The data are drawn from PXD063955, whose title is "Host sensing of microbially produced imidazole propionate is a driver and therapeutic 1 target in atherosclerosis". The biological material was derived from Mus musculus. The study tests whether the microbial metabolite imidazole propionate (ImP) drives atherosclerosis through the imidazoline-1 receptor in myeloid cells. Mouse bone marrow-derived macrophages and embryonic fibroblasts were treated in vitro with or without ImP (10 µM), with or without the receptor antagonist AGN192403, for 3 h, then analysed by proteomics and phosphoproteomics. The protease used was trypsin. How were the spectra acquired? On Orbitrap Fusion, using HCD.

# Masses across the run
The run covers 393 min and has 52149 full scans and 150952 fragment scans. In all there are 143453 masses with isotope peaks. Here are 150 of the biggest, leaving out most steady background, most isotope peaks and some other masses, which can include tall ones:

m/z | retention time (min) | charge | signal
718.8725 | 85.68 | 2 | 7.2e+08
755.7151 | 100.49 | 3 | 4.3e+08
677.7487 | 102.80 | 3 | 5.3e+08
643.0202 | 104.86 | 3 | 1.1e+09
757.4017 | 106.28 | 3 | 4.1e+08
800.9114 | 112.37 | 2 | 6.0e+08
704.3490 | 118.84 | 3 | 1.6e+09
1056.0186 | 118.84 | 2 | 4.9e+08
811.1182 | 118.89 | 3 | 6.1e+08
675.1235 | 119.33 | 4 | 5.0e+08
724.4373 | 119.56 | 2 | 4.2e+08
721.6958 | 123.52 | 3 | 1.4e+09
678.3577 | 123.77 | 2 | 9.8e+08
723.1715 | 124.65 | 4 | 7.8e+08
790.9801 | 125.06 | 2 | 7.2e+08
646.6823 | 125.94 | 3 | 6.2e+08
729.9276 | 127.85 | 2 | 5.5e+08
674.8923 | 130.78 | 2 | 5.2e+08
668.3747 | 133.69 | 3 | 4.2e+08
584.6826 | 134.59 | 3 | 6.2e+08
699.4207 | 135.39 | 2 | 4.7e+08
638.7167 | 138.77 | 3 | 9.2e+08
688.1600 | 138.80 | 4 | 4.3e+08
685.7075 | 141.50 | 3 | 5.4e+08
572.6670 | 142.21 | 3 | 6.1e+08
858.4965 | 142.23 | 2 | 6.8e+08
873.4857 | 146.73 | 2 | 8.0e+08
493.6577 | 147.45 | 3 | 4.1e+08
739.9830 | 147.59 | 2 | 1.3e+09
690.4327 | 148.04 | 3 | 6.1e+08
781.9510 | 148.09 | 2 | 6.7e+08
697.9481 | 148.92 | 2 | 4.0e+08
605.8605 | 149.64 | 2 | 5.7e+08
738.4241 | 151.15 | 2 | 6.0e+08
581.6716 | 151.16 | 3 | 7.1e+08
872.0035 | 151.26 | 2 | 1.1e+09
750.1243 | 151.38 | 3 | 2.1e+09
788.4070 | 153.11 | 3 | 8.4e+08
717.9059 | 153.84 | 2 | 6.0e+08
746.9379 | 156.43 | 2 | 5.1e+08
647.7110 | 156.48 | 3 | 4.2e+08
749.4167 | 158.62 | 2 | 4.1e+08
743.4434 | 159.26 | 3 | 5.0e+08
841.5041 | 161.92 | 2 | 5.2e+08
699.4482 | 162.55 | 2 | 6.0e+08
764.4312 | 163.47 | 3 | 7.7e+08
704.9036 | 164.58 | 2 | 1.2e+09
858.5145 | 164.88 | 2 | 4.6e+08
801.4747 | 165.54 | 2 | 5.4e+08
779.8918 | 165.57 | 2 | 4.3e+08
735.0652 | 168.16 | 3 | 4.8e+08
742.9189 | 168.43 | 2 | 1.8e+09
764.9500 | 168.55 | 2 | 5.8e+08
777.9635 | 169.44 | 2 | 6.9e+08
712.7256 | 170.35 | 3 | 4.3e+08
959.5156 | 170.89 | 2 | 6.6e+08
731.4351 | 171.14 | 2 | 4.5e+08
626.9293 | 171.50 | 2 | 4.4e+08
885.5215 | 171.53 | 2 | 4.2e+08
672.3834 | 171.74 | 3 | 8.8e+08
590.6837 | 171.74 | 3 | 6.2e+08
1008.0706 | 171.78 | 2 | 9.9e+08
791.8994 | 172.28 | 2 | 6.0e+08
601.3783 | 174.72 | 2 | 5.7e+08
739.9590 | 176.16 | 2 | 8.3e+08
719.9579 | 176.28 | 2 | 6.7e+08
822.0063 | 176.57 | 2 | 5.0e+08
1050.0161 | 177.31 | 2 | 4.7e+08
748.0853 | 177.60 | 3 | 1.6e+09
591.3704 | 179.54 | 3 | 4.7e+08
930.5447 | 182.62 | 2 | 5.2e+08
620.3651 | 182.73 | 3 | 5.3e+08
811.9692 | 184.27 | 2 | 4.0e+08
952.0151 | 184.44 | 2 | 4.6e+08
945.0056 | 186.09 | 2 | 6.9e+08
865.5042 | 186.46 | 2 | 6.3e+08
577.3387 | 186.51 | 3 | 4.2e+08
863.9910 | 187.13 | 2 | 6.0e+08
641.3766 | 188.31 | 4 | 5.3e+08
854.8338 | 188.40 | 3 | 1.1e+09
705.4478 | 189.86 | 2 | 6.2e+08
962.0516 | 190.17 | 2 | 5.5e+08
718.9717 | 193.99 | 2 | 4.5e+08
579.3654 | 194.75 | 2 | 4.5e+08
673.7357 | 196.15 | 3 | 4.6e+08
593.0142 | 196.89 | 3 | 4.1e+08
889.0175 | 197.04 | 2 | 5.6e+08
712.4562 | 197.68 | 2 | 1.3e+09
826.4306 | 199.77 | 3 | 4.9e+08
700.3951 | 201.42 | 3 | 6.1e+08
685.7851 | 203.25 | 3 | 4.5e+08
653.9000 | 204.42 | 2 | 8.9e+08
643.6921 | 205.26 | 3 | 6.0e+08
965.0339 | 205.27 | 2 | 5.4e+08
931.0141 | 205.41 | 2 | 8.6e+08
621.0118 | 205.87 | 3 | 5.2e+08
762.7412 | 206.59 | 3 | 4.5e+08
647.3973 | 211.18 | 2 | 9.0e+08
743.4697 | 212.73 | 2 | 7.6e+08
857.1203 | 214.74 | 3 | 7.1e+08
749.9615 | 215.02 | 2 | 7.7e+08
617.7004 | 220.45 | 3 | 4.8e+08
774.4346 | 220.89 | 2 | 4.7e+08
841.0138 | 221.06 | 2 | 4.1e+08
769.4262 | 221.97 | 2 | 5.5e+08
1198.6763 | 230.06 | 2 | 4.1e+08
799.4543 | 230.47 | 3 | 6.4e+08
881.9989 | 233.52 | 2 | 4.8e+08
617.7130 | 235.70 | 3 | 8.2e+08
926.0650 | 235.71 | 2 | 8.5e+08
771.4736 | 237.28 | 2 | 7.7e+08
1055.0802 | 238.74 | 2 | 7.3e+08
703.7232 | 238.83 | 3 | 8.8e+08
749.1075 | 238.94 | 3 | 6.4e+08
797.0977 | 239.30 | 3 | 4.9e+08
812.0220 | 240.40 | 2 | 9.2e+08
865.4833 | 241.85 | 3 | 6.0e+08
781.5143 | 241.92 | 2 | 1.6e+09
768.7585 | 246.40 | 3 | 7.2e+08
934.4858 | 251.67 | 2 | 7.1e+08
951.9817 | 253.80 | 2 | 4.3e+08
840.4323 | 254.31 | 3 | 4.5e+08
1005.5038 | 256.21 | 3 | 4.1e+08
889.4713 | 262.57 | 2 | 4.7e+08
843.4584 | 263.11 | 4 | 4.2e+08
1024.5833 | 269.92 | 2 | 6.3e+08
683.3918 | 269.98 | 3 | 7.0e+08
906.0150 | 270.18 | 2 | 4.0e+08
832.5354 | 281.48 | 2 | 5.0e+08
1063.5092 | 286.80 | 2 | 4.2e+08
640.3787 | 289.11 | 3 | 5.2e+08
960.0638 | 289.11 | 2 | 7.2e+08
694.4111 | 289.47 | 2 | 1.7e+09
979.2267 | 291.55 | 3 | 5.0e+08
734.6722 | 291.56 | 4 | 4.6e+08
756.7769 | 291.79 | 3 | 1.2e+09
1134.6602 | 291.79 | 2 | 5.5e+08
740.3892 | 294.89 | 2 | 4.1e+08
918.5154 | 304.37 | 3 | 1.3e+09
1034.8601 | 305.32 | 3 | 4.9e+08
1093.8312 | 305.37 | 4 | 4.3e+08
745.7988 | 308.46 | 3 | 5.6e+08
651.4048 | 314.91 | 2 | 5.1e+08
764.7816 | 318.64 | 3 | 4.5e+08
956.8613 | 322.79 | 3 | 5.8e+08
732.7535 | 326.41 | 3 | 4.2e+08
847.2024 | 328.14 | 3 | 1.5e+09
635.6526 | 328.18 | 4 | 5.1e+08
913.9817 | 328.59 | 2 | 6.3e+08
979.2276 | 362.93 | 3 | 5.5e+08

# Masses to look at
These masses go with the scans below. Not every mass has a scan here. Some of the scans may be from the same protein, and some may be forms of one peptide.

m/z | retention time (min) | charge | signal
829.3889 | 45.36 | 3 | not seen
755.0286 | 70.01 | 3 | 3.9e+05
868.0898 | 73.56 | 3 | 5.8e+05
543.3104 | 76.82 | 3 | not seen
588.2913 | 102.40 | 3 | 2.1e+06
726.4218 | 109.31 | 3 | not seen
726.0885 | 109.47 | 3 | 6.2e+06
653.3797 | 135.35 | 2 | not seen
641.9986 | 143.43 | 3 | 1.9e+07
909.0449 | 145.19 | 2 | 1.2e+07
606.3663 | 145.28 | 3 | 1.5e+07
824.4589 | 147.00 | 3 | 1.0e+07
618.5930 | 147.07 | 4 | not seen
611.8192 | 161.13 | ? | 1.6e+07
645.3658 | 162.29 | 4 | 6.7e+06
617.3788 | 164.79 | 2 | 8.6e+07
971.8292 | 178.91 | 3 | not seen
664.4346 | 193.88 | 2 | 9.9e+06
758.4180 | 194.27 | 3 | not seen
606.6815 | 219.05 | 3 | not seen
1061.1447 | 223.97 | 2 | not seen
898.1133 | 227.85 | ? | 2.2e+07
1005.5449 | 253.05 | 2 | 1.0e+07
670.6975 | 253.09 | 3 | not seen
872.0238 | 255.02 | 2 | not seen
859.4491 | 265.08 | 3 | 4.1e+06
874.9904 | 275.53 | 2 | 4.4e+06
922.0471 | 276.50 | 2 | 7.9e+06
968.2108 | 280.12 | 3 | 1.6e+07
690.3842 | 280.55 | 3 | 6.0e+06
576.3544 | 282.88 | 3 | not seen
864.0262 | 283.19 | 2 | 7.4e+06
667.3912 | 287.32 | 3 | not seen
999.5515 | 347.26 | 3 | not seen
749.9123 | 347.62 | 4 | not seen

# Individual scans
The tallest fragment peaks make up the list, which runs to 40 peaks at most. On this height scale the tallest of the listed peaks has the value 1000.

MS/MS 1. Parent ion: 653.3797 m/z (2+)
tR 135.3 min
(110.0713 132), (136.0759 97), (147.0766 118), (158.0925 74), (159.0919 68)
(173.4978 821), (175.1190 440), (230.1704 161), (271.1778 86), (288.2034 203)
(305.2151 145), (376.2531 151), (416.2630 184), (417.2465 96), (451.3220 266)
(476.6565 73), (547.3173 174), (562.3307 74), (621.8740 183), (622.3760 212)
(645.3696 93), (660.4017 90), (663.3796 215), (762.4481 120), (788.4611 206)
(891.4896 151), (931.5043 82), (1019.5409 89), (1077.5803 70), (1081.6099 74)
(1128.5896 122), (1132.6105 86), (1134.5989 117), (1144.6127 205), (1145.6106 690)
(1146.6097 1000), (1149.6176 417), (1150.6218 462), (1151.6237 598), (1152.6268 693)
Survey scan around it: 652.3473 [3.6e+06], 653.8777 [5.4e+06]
Candidates, best first:
  [+304.2071]-QNLQLETR (prob. 0.65)
Protein: Periplakin (Ppl, Q9R269), if the peptide is right
Fragment ions:
- 175.1190: y1
- 788.4611: b4
- 547.3173: b2
- 305.2151: intact tag
- 660.4017: b3
- 158.0925: y1-NH3
Probable second peptide in the scan: [+304.2071]-AWTVEQLR (2+, m/z 653.88): y2 288.2034, y3 416.2630, b2 562.3307, b3 663.3796, b4 762.4481, b5 891.4896, y7 931.5043

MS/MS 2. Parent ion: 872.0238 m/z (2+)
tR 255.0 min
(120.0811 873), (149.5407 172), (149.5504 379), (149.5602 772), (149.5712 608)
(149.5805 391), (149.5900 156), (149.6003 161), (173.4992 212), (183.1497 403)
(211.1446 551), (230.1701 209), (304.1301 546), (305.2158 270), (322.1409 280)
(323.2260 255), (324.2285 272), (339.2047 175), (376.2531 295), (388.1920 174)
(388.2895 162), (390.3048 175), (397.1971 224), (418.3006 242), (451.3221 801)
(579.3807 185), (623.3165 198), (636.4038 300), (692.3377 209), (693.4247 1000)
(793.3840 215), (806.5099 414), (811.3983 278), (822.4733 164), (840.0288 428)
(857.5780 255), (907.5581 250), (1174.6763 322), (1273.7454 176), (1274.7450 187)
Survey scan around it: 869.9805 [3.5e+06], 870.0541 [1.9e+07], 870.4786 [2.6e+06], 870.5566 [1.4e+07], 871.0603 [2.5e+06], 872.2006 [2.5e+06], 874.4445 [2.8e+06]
Candidates, best first:
  [+304.2071]-LFQEPLM[+15.9949]LK[+304.2071] (prob. 0.95)
Protein: Procathepsin L (Ctsl, P06797)
Fragment ions:
- 693.4247: b3
- 120.0811: imm. F
- 451.3221: y1
- 840.0288: p-CH4SO²⁺
- 806.5099: y4-H2O
- 305.2158: intact tag
- 857.5780: y5-CH4SO
- 418.3006: b1
- 390.3048: a1
- 822.4733: b4

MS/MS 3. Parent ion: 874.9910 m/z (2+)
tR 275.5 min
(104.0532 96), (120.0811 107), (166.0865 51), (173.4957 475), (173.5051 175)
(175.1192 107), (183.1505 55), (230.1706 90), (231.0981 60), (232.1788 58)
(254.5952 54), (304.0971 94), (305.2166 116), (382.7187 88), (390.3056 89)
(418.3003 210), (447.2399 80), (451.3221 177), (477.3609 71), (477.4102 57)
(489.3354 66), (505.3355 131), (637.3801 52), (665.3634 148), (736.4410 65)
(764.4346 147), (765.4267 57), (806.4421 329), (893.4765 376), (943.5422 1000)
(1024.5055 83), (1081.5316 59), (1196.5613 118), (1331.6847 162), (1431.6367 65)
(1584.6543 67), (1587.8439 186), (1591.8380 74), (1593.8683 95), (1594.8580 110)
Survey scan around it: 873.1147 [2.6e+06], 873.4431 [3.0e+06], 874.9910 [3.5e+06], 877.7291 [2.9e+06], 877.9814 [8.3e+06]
Candidates, best first:
  [+304.2071]-IAAMDPIIC[+57.0215]TALR (prob. 0.60)
Protein: 4'-phosphopantetheine phosphatase (Pank4, Q80YV4), if the peptide is right
Fragment ions:
- 943.5422: y8
- 806.4421: b5
- 418.3003: b1
- 1331.6847: y12
- 305.2166: intact tag
- 175.1192: y1
- 104.0532: imm. M
- 390.3056: a1
- 489.3354: b2

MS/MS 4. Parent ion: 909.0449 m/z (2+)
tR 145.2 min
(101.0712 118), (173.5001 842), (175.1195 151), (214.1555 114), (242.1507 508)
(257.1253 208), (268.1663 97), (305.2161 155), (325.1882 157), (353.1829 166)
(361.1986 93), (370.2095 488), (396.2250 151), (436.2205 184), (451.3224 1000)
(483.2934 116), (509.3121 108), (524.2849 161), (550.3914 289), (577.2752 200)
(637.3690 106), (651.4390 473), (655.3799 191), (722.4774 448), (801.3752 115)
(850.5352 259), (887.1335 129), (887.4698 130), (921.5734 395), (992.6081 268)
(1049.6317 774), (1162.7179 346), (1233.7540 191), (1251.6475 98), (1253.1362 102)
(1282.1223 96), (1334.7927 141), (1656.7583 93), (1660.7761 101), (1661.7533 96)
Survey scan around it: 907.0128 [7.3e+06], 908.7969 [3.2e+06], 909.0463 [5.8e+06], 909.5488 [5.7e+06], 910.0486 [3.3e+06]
Candidates, best first:
  IQQLTALGAAQATVK[+304.2071] (prob. 0.99)
Protein: Prefoldin subunit 5 (Pfdn5, Q9WU28)
Fragment ions:
- 451.3224: y1
- 1049.6317: y8
- 242.1507: b2
- 370.2095: b3
- 651.4390: y3
- 722.4774: y4
- 921.5734: y6
- 1162.7179: y9
- 550.3914: y2
- 992.6081: y7
- 850.5352: y5
- 257.1253: QQ internal
- 655.3799: b6
- 1233.7540: y10
- 353.1829: b3-NH3
- 305.2161: intact tag
- 1334.7927: y11
- 101.0712: imm. Q
- 483.2934: b4
- 214.1555: a2
- 637.3690: b6-H2O

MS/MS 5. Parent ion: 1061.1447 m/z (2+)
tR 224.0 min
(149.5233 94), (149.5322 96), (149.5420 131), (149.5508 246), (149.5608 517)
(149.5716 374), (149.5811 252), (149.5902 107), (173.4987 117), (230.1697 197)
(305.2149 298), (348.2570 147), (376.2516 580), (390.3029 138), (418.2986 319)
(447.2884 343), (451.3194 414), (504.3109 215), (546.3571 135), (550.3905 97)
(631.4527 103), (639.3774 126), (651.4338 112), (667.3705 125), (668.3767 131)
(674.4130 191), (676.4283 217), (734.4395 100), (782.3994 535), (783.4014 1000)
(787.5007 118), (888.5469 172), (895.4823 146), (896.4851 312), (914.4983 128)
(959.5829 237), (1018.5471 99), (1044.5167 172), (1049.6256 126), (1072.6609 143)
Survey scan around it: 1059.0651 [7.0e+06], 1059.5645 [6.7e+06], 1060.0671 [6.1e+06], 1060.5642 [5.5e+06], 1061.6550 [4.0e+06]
Against scan 4, the neutral mass is about 304.20 Da heavier. Shared peaks include scan 4's y1, y2, y3 and y8. Moved by the same mass: scan 4's b2 to 546.3571, b3 to 674.4130, b4 to 787.5007, b6 to 959.5829.
Candidates, best first:
  [+304.2071]-IQQLTALGAAQATVK[+304.2071] (prob. 0.99)
Protein: Prefoldin subunit 5 (Pfdn5, Q9WU28)
Fragment ions:
- 451.3194: y1
- 418.2986: b1
- 305.2149: intact tag
- 959.5829: b6
- 674.4130: b3
- 888.5469: b5
- 1072.6609: b7
- 390.3029: a1
- 546.3571: b2
- 1049.6256: y8
- 787.5007: b4
- 651.4338: y3
- 550.3905: y2

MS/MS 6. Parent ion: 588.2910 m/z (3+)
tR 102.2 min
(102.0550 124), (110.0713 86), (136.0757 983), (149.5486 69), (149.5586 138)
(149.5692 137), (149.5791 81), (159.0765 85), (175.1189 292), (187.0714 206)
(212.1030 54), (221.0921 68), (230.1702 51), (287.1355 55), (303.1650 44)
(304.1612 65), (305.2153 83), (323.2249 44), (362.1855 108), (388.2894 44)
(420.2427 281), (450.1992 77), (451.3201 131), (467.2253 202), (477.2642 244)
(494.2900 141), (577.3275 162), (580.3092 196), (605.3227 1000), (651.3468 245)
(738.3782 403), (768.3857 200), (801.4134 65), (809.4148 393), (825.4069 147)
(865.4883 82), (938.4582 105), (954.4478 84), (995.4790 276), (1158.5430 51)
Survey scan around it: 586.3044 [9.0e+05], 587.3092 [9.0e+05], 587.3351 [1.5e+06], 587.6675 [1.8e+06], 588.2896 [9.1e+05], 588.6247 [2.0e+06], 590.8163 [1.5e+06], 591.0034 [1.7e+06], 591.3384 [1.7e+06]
Candidates, best first:
  [+304.2071]-N[+0.9840]GQYGEASALYER (prob. 0.99)
Protein: Mitochondrial import receptor subunit TOM34 (Tomm34, Q9CYG7)
Fragment ions:
- 605.3227: b3
- 136.0757: imm. Y
- 738.3782: y6
- 809.4148: y7
- 175.1189: y1
- 420.2427: b1
- 995.4790: y9
- 651.3468: y5
- 477.2642: b2
- 187.0714: GE internal
- 467.2253: y3
- 768.3857: b4
- 580.3092: y4
- 577.3275: a3
- 825.4069: b5
- 102.0550: imm. E
- 938.4582: y8
- 159.0765: AS internal
- 954.4478: b6
- 305.2153: intact tag
- 450.1992: y3-NH3
- 221.0921: YG internal
- 304.1612: y2
- 287.1355: y2-NH3
- 1158.5430: y10

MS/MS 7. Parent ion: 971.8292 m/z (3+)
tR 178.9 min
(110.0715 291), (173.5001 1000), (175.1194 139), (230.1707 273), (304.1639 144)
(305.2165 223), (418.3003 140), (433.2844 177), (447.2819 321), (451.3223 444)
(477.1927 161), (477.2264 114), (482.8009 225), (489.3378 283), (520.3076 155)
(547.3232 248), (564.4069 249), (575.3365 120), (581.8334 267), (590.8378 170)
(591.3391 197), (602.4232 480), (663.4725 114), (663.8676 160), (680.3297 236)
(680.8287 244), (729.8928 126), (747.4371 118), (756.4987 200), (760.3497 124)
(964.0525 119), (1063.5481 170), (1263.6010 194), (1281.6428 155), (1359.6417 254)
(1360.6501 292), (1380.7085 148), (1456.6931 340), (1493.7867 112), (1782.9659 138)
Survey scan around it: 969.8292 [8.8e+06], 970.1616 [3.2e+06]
Candidates, best first:
  [+304.2071]-LALPGHAESYNPPPEYLPTEEER (prob. 0.99)
Protein: Ribosome biogenesis protein BOP1 (Bop1, P97452)
Fragment ions:
- 602.4232: b3
- 1456.6931: y12
- 447.2819: b6²⁺
- 1360.6501: y11 13C
- 110.0715: imm. H
- 489.3378: b2
- 581.8334: b9-H2O²⁺
- 1359.6417: y11
- 547.3232: b8²⁺
- 680.8287: y11²⁺ 13C
- 680.3297: y11²⁺
- 482.8009: b7²⁺
- 305.2165: intact tag
- 756.4987: b5
- 591.3391: b9²⁺ 13C
- 590.8378: b9²⁺
- 304.1639: y2
- 418.3003: b1
- 175.1194: y1
- 760.3497: y6
Probable second peptide in the scan: [+304.2071]-SGALNSNDAFVLK[+304.2071] (2+, m/z 972.55): y1 451.3223, b3 520.3076, y2 564.4069, y3 663.4725, b5 747.4371, b10 1281.6428, b11 1380.7085

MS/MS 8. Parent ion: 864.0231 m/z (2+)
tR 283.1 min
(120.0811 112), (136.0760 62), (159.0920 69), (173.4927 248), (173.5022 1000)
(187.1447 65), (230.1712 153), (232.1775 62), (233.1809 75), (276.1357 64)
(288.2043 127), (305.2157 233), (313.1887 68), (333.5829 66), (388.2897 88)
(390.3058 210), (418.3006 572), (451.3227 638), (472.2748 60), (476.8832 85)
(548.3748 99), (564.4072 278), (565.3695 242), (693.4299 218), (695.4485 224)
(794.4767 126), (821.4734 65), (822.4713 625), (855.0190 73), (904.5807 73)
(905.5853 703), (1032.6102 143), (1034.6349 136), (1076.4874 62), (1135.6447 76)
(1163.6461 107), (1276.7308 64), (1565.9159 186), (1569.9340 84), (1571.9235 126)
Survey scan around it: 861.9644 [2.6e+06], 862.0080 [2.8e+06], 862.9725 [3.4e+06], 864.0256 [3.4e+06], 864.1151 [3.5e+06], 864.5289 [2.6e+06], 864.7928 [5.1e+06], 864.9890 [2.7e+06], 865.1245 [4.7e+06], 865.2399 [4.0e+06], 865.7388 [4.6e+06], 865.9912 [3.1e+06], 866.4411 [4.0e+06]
Against scan 2, the neutral mass is about 16.00 Da lighter. Recurring here: that scan's b1, b3, b4 and y1.
Candidates, best first:
  [+304.2071]-LFQEPLMLK[+304.2071] (prob. 0.99)
Protein: Procathepsin L (Ctsl, P06797)
Fragment ions:
- 905.5853: y5
- 451.3227: y1
- 822.4713: b4
- 418.3006: b1
- 564.4072: y2
- 565.3695: b2
- 305.2157: intact tag
- 695.4485: y3
- 693.4299: b3
- 390.3058: a1
- 1032.6102: b6
- 1034.6349: y6
- 794.4767: a4
- 120.0811: imm. F
- 1163.6461: b7
- 855.0190: p-H2O²⁺
- 1276.7308: b8
- 276.1357: FQ internal

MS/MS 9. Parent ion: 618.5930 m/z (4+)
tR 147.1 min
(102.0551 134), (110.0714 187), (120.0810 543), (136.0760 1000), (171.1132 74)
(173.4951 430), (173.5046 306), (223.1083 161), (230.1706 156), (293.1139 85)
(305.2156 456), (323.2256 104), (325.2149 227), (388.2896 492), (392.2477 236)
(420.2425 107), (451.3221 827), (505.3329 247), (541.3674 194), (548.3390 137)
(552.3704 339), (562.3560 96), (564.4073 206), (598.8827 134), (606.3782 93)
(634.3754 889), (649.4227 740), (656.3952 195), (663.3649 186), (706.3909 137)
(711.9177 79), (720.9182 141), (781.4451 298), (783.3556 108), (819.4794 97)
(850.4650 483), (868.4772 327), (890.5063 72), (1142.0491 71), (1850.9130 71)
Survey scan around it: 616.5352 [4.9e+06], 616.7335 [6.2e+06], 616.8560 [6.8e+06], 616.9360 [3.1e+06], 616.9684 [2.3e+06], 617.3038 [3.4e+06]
Candidates, best first:
  [+304.2071]-SLEFSYEDDK[+304.2071]PTK[+304.2071] (prob. 0.99)
Protein: Peroxidasin homolog (Pxdn, Q3UQ28)
Fragment ions:
- 136.0760: imm. Y
- 634.3754: b3
- 451.3221: y1
- 649.4227: y3
- 120.0810: imm. F
- 850.4650: b5-H2O
- 305.2156: intact tag
- 552.3704: y2
- 868.4772: b5
- 781.4451: b4
- 505.3329: b2
- 392.2477: b1
- 325.2149: y3²⁺
- 656.3952: y6²⁺
- 541.3674: y4²⁺
- 663.3649: DDK[+304.2071] internal
- 720.9182: y7²⁺
- 548.3390: DK[+304.2071] internal
- 102.0551: imm. E
- 598.8827: y5²⁺
- 606.3782: a3
- 293.1139: YE internal
- 711.9177: y7-H2O²⁺

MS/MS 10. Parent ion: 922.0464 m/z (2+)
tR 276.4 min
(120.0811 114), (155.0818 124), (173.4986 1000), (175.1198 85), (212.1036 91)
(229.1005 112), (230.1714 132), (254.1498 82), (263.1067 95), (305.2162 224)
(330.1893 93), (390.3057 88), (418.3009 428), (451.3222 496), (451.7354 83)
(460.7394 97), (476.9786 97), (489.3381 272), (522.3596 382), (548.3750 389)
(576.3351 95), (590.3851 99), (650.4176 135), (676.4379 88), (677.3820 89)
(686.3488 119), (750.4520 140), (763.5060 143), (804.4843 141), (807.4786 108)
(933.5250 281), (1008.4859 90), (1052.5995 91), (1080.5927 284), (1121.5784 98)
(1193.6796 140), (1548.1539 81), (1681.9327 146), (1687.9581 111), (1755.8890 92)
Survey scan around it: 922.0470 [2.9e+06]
Candidates, best first:
  [+304.2071]-LGMLMETIQAK[+304.2071] (prob. 0.50)
Protein: TBC1 domain family member 2B (Tbc1d2b, Q3U0J8), if the peptide is right
Fragment ions:
- 451.3222: y1
- 418.3009: b1
- 522.3596: y2
- 1080.5927: b7
- 305.2162: intact tag
- 763.5060: y4
- 1193.6796: b8
- 650.4176: y3
- 390.3057: a1

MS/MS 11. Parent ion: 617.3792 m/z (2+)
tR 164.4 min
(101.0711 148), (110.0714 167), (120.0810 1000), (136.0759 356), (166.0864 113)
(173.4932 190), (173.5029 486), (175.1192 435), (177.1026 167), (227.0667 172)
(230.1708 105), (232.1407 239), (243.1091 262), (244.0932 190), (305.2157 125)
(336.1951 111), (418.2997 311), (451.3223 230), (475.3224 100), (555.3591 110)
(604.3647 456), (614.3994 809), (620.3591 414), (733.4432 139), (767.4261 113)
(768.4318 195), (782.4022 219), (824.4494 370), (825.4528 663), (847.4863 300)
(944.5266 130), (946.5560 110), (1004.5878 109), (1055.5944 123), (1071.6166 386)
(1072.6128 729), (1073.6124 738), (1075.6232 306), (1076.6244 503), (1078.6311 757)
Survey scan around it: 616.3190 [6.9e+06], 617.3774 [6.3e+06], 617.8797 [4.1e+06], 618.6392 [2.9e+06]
Candidates, best first:
  [+304.2071]-SLDINVLR (prob. 0.98)
Protein: Stromal membrane-associated protein 2 (Smap2, Q7TN29)
Fragment ions:
- 614.3994: y5
- 175.1192: y1
- 620.3591: b3
- 847.4863: b5
- 733.4432: b4
- 305.2157: intact tag
- 946.5560: b6

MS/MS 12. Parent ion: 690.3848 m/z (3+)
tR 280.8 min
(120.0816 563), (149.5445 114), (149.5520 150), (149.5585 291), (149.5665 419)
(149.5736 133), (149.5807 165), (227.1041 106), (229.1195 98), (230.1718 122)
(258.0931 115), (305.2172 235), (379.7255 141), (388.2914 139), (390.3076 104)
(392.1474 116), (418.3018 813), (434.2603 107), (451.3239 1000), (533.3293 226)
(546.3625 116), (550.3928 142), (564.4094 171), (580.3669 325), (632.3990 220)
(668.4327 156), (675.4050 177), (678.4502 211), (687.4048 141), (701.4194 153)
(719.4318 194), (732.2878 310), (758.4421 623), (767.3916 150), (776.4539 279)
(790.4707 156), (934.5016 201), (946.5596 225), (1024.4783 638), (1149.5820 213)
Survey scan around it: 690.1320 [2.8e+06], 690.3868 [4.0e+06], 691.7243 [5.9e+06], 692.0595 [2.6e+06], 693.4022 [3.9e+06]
Candidates, best first:
  [+304.2071]-IPN[+0.9840]GAFEDLENLK[+304.2071] (prob. 0.95)
Protein: Peroxidasin homolog (Pxdn, Q3UQ28)
Fragment ions:
- 451.3239: y1
- 418.3018: b1
- 758.4421: b5
- 120.0816: imm. F
- 305.2172: intact tag
- 1149.5820: b8
- 678.4502: y3
- 564.4094: y2
- 790.4707: y4-NH3
- 687.4048: b4
- 392.1474: FED internal
- 390.3076: a1
- 229.1195: DL internal

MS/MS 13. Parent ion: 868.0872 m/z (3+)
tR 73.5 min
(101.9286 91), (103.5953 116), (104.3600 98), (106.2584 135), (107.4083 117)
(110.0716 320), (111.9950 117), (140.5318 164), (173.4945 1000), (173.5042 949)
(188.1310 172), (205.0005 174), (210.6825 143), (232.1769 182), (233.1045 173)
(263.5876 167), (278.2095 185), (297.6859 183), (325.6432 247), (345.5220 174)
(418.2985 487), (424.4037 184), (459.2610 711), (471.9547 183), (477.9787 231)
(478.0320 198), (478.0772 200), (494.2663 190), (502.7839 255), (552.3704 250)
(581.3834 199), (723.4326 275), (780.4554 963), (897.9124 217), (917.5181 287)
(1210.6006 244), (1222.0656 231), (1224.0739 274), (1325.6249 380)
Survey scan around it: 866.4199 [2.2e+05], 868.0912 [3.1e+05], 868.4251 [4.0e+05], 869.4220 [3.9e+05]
Candidates, best first:
  [+304.2071]-LSTTEC[+57.0215]VDDSGESHGGNTK[+304.2071] (prob. 0.90)
Protein: Peroxidasin homolog (Pxdn, Q3UQ28)
Fragment ions:
- 780.4554: y5
- 459.2610: y6²⁺
- 418.2985: b1
- 1325.6249: b9
- 110.0716: imm. H
- 917.5181: y6
- 723.4326: y4
- 502.7839: y7²⁺
- 552.3704: y2
- 1210.6006: b8
- 494.2663: y7-NH3²⁺

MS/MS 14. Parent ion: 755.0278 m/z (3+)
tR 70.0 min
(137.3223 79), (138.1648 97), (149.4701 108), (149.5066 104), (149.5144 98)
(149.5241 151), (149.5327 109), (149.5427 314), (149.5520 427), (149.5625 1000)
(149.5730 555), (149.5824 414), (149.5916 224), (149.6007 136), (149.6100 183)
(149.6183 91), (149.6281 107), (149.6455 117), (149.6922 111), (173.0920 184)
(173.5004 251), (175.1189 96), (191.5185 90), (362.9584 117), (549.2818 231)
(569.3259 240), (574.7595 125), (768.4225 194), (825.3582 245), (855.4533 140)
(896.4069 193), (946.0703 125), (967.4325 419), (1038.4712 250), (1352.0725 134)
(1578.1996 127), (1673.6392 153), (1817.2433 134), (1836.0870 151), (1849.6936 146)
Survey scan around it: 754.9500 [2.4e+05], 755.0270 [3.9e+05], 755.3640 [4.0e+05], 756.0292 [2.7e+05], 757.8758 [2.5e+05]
Candidates, best first:
  [+304.2071]-TYAQSGNAQAAATC[+57.0215]EYPR (prob. 0.90)
Protein: Peroxidasin homolog (Pxdn, Q3UQ28)
Fragment ions:
- 967.4325: y8
- 1038.4712: y9
- 825.3582: y6
- 569.3259: b2
- 768.4225: b4
- 855.4533: b5
- 574.7595: y10-H2O²⁺
- 175.1189: y1

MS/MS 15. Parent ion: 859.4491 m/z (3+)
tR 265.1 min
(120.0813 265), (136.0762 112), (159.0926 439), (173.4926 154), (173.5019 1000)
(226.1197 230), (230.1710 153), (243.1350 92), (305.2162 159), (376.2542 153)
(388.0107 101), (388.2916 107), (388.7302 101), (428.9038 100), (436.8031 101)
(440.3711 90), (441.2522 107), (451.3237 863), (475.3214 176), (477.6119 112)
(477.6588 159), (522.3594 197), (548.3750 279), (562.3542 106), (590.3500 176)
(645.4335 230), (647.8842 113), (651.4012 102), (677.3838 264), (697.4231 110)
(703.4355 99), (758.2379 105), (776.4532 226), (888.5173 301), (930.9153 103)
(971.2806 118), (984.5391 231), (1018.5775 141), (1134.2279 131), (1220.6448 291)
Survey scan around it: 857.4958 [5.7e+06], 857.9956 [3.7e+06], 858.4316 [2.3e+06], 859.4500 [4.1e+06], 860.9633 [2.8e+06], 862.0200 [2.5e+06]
Candidates, best first:
  [+304.2071]-AVSDVLESDPQFGFEEAK[+304.2071] (prob. 0.99)
Protein: 4'-phosphopantetheine phosphatase (Pank4, Q80YV4)
Fragment ions:
- 451.3237: y1
- 1220.6448: b9
- 120.0813: imm. F
- 677.3838: b4
- 984.5391: y6
- 776.4532: b5
- 522.3594: y2
- 475.3214: b2
- 305.2162: intact tag
- 376.2542: b1
- 1018.5775: b7
- 562.3542: b3
- 651.4012: y3

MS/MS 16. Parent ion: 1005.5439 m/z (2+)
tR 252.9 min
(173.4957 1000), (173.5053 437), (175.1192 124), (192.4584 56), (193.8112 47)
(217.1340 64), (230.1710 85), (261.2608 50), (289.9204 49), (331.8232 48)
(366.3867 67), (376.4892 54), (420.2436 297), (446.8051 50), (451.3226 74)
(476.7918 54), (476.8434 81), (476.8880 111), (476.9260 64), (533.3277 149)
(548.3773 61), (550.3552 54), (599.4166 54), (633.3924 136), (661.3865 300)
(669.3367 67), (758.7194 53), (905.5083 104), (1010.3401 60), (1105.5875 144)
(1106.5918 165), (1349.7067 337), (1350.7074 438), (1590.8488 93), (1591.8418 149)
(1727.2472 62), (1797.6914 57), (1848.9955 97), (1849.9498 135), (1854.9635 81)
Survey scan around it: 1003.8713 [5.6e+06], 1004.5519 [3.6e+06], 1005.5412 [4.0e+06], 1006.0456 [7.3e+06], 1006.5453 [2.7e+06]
Candidates, best first:
  [+304.2071]-DLQPFPVC[+57.0215]QALVYR (prob. 0.45)
  [+304.2071]-DLQPFPVC[+57.0215]QAIVYR (prob. 0.45)
The sequence fits with Ile and with Leu.
Protein: Ribosome biogenesis protein BOP1 (Bop1, P97452)
Fragment ions (top candidate):
- 1350.7074: y11 13C
- 1349.7067: y11
- 661.3865: b3
- 420.2436: b1
- 1106.5918: y9 13C
- 533.3277: b2
- 1591.8418: y13 13C
- 1105.5875: y9
- 633.3924: a3
- 175.1192: y1
- 905.5083: b5
- 1590.8488: y13
- 669.3367: PVC[+57.0215]QAL internal

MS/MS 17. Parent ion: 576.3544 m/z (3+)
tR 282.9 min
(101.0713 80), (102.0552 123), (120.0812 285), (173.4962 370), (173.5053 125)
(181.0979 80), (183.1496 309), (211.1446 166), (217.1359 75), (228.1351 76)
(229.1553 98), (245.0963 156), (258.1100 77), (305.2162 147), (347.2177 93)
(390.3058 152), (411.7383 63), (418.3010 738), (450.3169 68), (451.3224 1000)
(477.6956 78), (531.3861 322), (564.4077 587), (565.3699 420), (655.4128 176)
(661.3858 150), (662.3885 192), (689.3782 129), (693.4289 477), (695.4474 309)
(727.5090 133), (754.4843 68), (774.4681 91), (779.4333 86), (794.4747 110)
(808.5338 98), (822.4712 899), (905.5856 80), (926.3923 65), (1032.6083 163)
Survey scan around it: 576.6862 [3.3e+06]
Same neutral mass as scan 8, in a different charge state and at about the same time. The peaks in common include scan 8's b2, b3, b4, b6, y1, y2, y3 and y5.
Candidates, best first:
  [+304.2071]-LFQEPLMLK[+304.2071] (prob. 0.99)
Protein: Procathepsin L (Ctsl, P06797)
Fragment ions:
- 451.3224: y1
- 822.4712: b4
- 418.3010: b1
- 564.4077: y2
- 693.4289: b3
- 565.3699: b2
- 695.4474: y3
- 183.1496: PL-CO internal
- 120.0812: imm. F
- 211.1446: PL internal
- 1032.6083: b6
- 390.3058: a1
- 305.2162: intact tag
- 102.0552: imm. E
- 794.4747: a4
- 808.5338: y4
- 101.0713: imm. Q
- 905.5856: y5
- 258.1100: QE internal

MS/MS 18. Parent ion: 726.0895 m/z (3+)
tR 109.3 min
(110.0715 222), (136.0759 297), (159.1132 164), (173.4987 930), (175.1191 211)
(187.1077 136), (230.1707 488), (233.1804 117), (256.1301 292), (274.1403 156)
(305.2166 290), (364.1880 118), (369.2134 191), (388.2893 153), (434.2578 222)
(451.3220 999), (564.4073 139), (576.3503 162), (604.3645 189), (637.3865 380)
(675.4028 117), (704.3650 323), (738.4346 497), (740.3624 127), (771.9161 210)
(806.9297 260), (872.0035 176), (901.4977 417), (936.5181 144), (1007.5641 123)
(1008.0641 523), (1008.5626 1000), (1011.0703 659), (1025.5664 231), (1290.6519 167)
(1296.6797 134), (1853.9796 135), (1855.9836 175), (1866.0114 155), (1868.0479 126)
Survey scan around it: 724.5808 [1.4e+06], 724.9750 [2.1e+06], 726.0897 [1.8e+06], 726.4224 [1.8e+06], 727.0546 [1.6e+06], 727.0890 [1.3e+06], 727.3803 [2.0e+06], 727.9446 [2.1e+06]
Candidates, best first:
  [+304.2071]-EAVK[+304.2071]DC[+57.0215]TEALK[+304.2071] (prob. 0.99)
Protein: Mitochondrial import receptor subunit TOM34 (Tomm34, Q9CYG7)
Fragment ions:
- 451.3220: y1
- 305.2166: intact tag
- 806.9297: b9²⁺
- 1025.5664: y6
- 434.2578: b1
- 604.3645: b3
- 872.0035: y10²⁺
- 576.3503: b5²⁺
- 564.4073: y2

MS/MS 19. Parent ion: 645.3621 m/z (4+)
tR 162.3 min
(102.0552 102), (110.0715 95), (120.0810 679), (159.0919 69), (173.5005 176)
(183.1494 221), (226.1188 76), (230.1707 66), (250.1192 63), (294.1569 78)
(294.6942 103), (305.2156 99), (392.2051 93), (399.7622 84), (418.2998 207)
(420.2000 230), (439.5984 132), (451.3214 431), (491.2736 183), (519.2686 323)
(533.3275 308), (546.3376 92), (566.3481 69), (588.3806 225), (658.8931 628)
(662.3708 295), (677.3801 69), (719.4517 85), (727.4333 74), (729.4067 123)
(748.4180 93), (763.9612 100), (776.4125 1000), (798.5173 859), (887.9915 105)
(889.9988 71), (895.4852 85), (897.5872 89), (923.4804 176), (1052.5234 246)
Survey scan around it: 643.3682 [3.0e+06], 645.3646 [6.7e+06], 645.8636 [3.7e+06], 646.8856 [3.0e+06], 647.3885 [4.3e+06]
Candidates, best first:
  [+304.2071]-LDENFEPIPQGHVPLHK[+304.2071] (prob. 0.99)
Protein: Peroxidasin homolog (Pxdn, Q3UQ28)
Fragment ions:
- 776.4125: b4
- 798.5173: y4
- 120.0810: imm. F
- 658.8931: y9²⁺
- 451.3214: y1
- 519.2686: PQGHV internal
- 533.3275: b2
- 662.3708: b3
- 1052.5234: b6
- 420.2000: PQGH internal
- 588.3806: y2
- 418.2998: b1
- 923.4804: b5
- 439.5984: y9³⁺
- 294.6942: y2²⁺
- 102.0552: imm. E
- 763.9612: y11²⁺
- 305.2156: intact tag
- 110.0715: imm. H
- 748.4180: a4
- 546.3376: y7²⁺
- 897.5872: y5
- 895.4852: a5
- 399.7622: y4²⁺
- 294.1569: GHV internal
- 226.1188: PQ internal

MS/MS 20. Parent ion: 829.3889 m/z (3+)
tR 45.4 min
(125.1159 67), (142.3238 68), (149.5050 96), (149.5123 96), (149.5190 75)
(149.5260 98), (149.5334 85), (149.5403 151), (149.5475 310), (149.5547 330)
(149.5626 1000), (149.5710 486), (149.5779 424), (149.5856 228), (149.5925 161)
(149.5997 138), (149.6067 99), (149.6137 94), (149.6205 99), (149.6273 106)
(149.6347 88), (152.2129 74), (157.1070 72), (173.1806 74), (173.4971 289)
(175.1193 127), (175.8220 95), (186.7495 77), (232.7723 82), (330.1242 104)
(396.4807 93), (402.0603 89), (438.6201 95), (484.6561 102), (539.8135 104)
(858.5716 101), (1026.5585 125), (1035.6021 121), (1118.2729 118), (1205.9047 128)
Candidates, best first: unassigned

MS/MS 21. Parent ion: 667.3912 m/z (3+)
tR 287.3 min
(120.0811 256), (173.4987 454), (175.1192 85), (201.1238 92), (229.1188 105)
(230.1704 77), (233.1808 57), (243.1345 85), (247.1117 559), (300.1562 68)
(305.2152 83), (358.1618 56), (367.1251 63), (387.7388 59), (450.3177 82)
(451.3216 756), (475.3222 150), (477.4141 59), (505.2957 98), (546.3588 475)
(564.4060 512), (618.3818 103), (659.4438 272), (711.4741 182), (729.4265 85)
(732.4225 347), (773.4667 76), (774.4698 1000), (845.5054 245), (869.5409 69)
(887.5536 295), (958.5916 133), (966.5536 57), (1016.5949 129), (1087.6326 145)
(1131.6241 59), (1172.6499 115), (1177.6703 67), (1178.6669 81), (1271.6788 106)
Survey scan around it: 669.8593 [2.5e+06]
Candidates, best first:
  [+304.2071]-GLALDLEDGTFIK[+304.2071] (prob. 0.99)
Protein: 5'-nucleotidase domain-containing protein 1 (Nt5dc1, Q8C5P5)
Fragment ions:
- 774.4698: b5
- 451.3216: y1
- 564.4060: y2
- 546.3588: b3
- 887.5536: b6
- 659.4438: b4
- 120.0811: imm. F
- 711.4741: y3
- 475.3222: b2
- 1016.5949: b7
- 1271.6788: b10-H2O
- 229.1188: LD internal
- 201.1238: LD-CO internal
- 243.1345: LE internal
- 305.2152: intact tag
- 869.5409: y5
- 300.1562: ALD internal
- 1131.6241: b8
- 966.5536: y6-H2O
- 358.1618: DLE internal

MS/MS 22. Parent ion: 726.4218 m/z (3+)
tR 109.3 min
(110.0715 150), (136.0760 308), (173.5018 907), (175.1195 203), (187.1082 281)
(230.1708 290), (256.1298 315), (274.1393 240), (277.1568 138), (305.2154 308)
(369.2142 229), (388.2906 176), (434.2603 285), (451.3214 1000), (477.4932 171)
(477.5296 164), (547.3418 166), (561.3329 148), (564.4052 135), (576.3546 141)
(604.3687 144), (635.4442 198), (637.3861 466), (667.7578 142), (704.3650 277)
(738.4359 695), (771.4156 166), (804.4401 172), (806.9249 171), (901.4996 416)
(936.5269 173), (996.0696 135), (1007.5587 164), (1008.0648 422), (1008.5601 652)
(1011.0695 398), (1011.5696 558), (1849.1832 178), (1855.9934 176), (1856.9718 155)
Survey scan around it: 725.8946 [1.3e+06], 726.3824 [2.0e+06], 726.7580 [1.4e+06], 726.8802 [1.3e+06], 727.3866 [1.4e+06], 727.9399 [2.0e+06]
Candidates, best first:
  [+304.2071]-EAVK[+304.2071]DC[+57.0215]TEALK[+304.2071] as its M+1 isotope (prob. 0.99)
Protein: Mitochondrial import receptor subunit TOM34 (Tomm34, Q9CYG7)
Fragment ions:
- 451.3214: y1
- 1008.5601: y6-NH3
- 305.2154: intact tag
- 434.2603: b1
- 635.4442: y3
- 806.9249: b9²⁺
- 771.4156: b8²⁺
- 1007.5587: y6-H2O
- 604.3687: b3
- 576.3546: b5²⁺
- 564.4052: y2

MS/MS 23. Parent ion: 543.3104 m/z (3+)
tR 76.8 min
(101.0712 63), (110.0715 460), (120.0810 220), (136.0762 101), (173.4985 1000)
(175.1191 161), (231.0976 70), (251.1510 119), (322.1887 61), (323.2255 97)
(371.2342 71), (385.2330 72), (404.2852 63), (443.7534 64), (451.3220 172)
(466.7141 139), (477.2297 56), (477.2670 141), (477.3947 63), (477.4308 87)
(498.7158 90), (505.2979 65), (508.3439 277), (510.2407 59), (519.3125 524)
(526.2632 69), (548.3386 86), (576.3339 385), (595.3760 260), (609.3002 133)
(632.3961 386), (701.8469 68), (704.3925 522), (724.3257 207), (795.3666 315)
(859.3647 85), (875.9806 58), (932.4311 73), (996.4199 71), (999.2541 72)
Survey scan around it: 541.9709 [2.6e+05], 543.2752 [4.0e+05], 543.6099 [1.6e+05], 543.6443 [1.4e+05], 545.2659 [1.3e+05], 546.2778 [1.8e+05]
Candidates, best first:
  [+304.2071]-DGVQVTESGK[+304.2071] (prob. 0.99)
Protein: Peroxidasin homolog (Pxdn, Q3UQ28)
Fragment ions:
- 704.3925: b4
- 576.3339: b3
- 508.3439: y2
- 595.3760: y3
- 451.3220: y1
- 477.2670: b2
- 548.3386: a3
- 101.0712: imm. Q

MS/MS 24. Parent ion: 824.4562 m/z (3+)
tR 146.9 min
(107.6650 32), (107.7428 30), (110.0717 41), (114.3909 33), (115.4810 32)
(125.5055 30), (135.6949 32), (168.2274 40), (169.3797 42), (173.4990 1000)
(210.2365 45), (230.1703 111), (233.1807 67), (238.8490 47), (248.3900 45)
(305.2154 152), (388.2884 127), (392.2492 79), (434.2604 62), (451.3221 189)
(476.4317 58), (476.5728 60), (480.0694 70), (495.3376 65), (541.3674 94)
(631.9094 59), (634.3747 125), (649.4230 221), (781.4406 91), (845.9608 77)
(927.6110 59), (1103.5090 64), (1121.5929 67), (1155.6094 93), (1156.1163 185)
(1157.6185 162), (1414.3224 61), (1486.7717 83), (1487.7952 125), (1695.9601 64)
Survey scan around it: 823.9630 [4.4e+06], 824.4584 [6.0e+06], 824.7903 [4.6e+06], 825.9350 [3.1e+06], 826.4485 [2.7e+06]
The same neutral mass as scan 9, at another charge and at about the same time. Recurring here: that scan's b1, b3, b4, y1, y3 and y4²⁺.
Candidates, best first:
  [+304.2071]-SLEFSYEDDK[+304.2071]PTK[+304.2071] (prob. 0.99)
Protein: Peroxidasin homolog (Pxdn, Q3UQ28)
Fragment ions:
- 649.4230: y3
- 451.3221: y1
- 305.2154: intact tag
- 634.3747: b3
- 541.3674: y4²⁺
- 781.4406: b4
- 392.2492: b1
- 845.9608: y9²⁺

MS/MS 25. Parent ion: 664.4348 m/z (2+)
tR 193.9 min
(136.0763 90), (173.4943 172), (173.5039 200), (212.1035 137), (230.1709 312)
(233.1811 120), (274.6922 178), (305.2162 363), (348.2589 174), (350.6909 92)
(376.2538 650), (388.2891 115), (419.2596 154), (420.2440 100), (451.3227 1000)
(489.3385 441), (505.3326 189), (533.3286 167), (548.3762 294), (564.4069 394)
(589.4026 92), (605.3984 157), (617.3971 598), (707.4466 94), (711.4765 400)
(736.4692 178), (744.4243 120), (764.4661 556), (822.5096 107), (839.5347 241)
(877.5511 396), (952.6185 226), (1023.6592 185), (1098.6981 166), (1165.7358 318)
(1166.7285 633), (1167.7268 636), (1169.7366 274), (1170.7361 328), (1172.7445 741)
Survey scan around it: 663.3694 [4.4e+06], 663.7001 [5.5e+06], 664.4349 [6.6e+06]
Candidates, best first:
  [+304.2071]-AIGAFLK[+304.2071] (prob. 0.98)
Protein: 4'-phosphopantetheine phosphatase (Pank4, Q80YV4)
Fragment ions:
- 451.3227: y1
- 376.2538: b1
- 617.3971: b4
- 764.4661: b5
- 489.3385: b2
- 711.4765: y3
- 877.5511: b6
- 564.4069: y2
- 305.2162: intact tag
- 839.5347: y5
- 952.6185: y6
- 736.4692: a5
- 348.2589: a1
- 822.5096: y5-NH3
- 589.4026: a4

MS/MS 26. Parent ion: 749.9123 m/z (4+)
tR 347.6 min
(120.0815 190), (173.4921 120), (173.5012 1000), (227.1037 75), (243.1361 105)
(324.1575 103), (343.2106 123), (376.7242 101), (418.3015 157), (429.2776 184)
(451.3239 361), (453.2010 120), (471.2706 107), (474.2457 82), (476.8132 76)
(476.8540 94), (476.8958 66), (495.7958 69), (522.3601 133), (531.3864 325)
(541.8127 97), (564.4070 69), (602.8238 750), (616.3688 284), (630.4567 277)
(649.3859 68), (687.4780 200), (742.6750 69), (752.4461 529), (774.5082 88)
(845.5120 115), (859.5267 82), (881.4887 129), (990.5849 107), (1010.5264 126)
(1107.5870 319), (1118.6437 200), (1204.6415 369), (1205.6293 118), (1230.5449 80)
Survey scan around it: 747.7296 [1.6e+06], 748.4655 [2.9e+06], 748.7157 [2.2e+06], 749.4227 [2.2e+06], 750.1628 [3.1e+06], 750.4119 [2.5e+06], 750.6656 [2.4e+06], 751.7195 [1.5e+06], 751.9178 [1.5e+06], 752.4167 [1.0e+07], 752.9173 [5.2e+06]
Candidates, best first:
  [+304.2071]-LLVGSTDQLLEAFTPPEEPALQPAR (prob. 0.99)
Protein: Ribosome biogenesis protein BOP1 (Bop1, P97452)
Fragment ions:
- 602.8238: y11²⁺
- 752.4461: y7
- 1204.6415: y11
- 531.3864: b2
- 1107.5870: y10
- 630.4567: b3
- 1118.6437: b8
- 687.4780: b4
- 120.0815: imm. F
- 418.3015: b1
- 881.4887: y8
- 1010.5264: y9
- 343.2106: y3
- 453.2010: PPEE internal
- 990.5849: b7
- 471.2706: y4
- 243.1361: LE internal
- 324.1575: PPE internal
- 376.7242: y7²⁺
- 774.5082: b5
- 227.1037: PE internal

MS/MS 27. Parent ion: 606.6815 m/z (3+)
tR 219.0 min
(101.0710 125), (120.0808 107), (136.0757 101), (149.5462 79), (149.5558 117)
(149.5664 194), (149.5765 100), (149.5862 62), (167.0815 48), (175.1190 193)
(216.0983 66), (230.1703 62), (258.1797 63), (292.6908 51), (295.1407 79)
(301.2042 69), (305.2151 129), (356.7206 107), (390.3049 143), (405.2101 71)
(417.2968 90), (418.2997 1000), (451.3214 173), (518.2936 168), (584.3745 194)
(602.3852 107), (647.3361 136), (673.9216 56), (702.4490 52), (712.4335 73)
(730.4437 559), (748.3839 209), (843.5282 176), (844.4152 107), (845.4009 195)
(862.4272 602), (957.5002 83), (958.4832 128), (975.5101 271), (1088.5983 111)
Candidates, best first:
  [+304.2071]-IPSQLLNTELTER (prob. 0.99)
Protein: Peroxidasin homolog (Pxdn, Q3UQ28)
Fragment ions:
- 418.2997: b1
- 862.4272: y7
- 730.4437: b4
- 975.5101: y8
- 748.3839: y6
- 845.4009: y7-NH3
- 584.3745: b3-H2O
- 175.1190: y1
- 843.5282: b5
- 518.2936: y4
- 390.3049: a1
- 647.3361: y5
- 305.2151: intact tag
- 958.4832: y8-NH3
- 101.0710: imm. Q
- 1088.5983: y9
- 844.4152: y7-H2O
- 602.3852: b3
- 957.5002: y8-H2O
- 712.4335: b4-H2O
- 405.2101: y3
- 216.0983: SQ internal
- 702.4490: a4

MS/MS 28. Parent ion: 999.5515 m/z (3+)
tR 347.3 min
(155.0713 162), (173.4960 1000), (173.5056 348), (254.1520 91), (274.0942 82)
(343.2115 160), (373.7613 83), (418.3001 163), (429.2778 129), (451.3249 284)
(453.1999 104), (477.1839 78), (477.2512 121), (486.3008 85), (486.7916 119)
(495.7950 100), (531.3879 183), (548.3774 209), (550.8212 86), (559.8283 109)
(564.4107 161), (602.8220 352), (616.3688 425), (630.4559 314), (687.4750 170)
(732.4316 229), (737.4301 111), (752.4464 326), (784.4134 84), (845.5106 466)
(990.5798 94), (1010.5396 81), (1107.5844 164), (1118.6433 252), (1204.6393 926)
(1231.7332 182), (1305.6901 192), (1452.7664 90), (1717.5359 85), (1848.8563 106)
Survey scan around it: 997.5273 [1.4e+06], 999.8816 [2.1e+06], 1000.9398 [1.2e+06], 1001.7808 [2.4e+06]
Same neutral mass as scan 26, in a different charge state and at about the same time. The peaks in common include scan 26's b7, b8, y3, y7, y9, y10, y11 and y11²⁺.
Candidates, best first:
  [+304.2071]-LLVGSTDQLLEAFTPPEEPALQPAR (prob. 0.99)
Protein: Ribosome biogenesis protein BOP1 (Bop1, P97452)
Fragment ions:
- 1204.6393: y11
- 602.8220: y11²⁺
- 752.4464: y7
- 630.4559: b3
- 1118.6433: b8
- 1305.6901: y12
- 531.3879: b2
- 1231.7332: b9
- 687.4750: b4
- 1107.5844: y10
- 418.3001: b1
- 343.2115: y3
- 453.1999: PPEE internal
- 990.5798: b7
- 1452.7664: y13
- 1010.5396: y9

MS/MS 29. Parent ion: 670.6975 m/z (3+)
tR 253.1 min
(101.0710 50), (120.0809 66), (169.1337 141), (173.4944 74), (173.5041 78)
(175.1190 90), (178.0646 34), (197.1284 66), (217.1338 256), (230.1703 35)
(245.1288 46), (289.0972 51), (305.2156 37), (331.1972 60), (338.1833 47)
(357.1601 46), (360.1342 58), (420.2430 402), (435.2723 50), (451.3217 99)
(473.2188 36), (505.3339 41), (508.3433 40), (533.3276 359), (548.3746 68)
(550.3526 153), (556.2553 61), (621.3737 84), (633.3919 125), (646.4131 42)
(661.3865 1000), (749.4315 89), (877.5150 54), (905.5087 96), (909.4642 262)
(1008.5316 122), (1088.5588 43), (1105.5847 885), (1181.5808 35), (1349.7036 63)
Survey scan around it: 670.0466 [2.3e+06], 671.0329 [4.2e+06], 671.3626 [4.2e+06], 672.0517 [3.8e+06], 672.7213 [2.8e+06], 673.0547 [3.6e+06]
Candidates, best first:
  [+304.2071]-DLQPFPVC[+57.0215]QALVYR (prob. 0.50)
  [+304.2071]-DLQPFPVC[+57.0215]QAIVYR (prob. 0.50)
The sequence fits with Ile and with Leu.
Protein: Ribosome biogenesis protein BOP1 (Bop1, P97452)
Fragment ions (top candidate):
- 661.3865: b3
- 1105.5847: y9
- 420.2430: b1
- 533.3276: b2
- 909.4642: y7
- 217.1338: PF-CO internal
- 169.1337: PV-CO internal
- 633.3919: a3
- 1008.5316: y8
- 905.5087: b5
- 175.1190: y1
- 749.4315: y6
- 621.3737: y5
- 197.1284: PV internal
- 120.0809: imm. F
- 1349.7036: y11
- 556.2553: PVC[+57.0215]QA internal
- 360.1342: C[+57.0215]QA internal
- 877.5150: a5
- 289.0972: C[+57.0215]Q internal
- 101.0710: imm. Q
- 338.1833: y2
- 357.1601: PVC[+57.0215] internal
- 245.1288: PF internal
- 1088.5588: y9-NH3
- 505.3339: a2
- 305.2156: intact tag
- 473.2188: C[+57.0215]QAL internal

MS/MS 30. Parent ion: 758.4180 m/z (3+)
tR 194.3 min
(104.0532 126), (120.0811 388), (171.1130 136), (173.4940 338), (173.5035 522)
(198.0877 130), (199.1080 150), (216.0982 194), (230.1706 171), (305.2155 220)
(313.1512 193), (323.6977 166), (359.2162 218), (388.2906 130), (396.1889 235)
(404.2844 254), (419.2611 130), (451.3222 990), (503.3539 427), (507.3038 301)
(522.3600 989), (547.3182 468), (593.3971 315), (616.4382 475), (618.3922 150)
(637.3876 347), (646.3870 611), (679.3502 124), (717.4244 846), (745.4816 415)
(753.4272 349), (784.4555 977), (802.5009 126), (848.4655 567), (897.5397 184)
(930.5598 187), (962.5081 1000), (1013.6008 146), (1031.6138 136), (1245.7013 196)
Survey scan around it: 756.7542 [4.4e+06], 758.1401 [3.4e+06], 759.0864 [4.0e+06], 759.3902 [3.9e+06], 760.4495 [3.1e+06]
Candidates, best first:
  [+304.2071]-VVIEGQTVDFQC[+57.0215]AAK[+304.2071] (prob. 0.99)
Protein: Peroxidasin homolog (Pxdn, Q3UQ28)
Fragment ions:
- 451.3222: y1
- 522.3600: y2
- 616.4382: b3
- 503.3539: b2
- 745.4816: b4
- 120.0811: imm. F
- 753.4272: y4
- 593.3971: y3
- 404.2844: b1
- 305.2155: intact tag
- 1245.7013: b9
- 930.5598: b6
- 1013.6008: b7-H2O
- 1031.6138: b7
- 802.5009: b5
Probable second peptide in the scan: [+304.2071]-NQVAMNPTNTIFDAK[+304.2071] (3+, m/z 758.08): b2 547.3182, y3 637.3876, b3 646.3870, b4 717.4244, y4 784.4555, b5 848.4655, y5 897.5397, b6 962.5081

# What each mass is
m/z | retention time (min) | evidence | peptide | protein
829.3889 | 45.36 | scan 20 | unknown | -
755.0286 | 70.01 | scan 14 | [+304.2071]-TYAQSGNAQAAATC[+57.0215]EYPR | Pxdn
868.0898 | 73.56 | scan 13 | [+304.2071]-LSTTEC[+57.0215]VDDSGESHGGNTK[+304.2071] | Pxdn
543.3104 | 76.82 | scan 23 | [+304.2071]-DGVQVTESGK[+304.2071] | Pxdn
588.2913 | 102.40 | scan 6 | [+304.2071]-N[+0.9840]GQYGEASALYER | Tomm34
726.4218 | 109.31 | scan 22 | [+304.2071]-EAVK[+304.2071]DC[+57.0215]TEALK[+304.2071] as its M+1 isotope | Tomm34
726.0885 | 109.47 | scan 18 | [+304.2071]-EAVK[+304.2071]DC[+57.0215]TEALK[+304.2071] | Tomm34
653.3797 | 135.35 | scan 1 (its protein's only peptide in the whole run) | [+304.2071]-QNLQLETR (uncertain) | Ppl, if the peptide is right (rests on one peptide)
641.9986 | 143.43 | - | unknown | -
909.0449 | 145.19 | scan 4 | IQQLTALGAAQATVK[+304.2071] | Pfdn5
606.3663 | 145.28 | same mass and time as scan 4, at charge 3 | IQQLTALGAAQATVK[+304.2071] | Pfdn5
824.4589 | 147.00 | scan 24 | [+304.2071]-SLEFSYEDDK[+304.2071]PTK[+304.2071] | Pxdn
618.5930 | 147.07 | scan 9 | [+304.2071]-SLEFSYEDDK[+304.2071]PTK[+304.2071] | Pxdn
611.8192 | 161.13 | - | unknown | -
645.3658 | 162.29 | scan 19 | [+304.2071]-LDENFEPIPQGHVPLHK[+304.2071] | Pxdn
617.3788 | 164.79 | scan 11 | [+304.2071]-SLDINVLR | Smap2
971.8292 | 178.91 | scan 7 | [+304.2071]-LALPGHAESYNPPPEYLPTEEER | Bop1
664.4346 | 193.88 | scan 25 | [+304.2071]-AIGAFLK[+304.2071] | Pank4
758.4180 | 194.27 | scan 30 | [+304.2071]-VVIEGQTVDFQC[+57.0215]AAK[+304.2071] | Pxdn
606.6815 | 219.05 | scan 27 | [+304.2071]-IPSQLLNTELTER | Pxdn
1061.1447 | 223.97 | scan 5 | [+304.2071]-IQQLTALGAAQATVK[+304.2071] | Pfdn5
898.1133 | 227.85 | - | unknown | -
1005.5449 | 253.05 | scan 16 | [+304.2071]-DLQPFPVC[+57.0215]QALVYR (I or L uncertain) | Bop1
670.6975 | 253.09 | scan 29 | [+304.2071]-DLQPFPVC[+57.0215]QALVYR (I or L uncertain) | Bop1
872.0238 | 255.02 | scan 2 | [+304.2071]-LFQEPLM[+15.9949]LK[+304.2071] | Ctsl
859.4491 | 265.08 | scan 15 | [+304.2071]-AVSDVLESDPQFGFEEAK[+304.2071] | Pank4
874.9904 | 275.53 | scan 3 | [+304.2071]-IAAMDPIIC[+57.0215]TALR (uncertain) | Pank4, if the peptide is right
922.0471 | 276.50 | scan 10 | [+304.2071]-LGMLMETIQAK[+304.2071] (only a guess) | Tbc1d2b, if the peptide is right
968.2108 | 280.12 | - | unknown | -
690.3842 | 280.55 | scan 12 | [+304.2071]-IPN[+0.9840]GAFEDLENLK[+304.2071] | Pxdn
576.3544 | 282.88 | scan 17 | [+304.2071]-LFQEPLMLK[+304.2071] | Ctsl
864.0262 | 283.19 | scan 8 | [+304.2071]-LFQEPLMLK[+304.2071] | Ctsl
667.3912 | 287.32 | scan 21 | [+304.2071]-GLALDLEDGTFIK[+304.2071] | Nt5dc1
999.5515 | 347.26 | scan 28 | [+304.2071]-LLVGSTDQLLEAFTPPEEPALQPAR | Bop1
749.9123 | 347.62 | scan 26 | [+304.2071]-LLVGSTDQLLEAFTPPEEPALQPAR | Bop1

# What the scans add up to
- Scans 6, 18 and 22: 2 peptides of Mitochondrial import receptor subunit TOM34 (Tomm34, Q9CYG7). These scans cover residues 22-34 and 245-255 of its 309 residues.
- Scans 7, 16, 26, 28 and 29: 3 peptides of Ribosome biogenesis protein BOP1 (Bop1, P97452). These scans cover residues 291-313, 383-396 and 476-500 of its 732 residues.
- Scans 9, 12, 13, 14, 19, 23, 24, 27 and 30: 8 peptides of Peroxidasin homolog (Pxdn, Q3UQ28). These scans cover residues 98-110, 206-223, 440-454, 558-567, 1081-1097, 1127-1139, 1334-1346 and 1406-1424 of its 1475 residues.
- Scans 15 and 25: 2 peptides of 4'-phosphopantetheine phosphatase (Pank4, Q80YV4). These scans cover residues 361-367 and 573-590 of its 820 residues. Scan 3 may belong here too.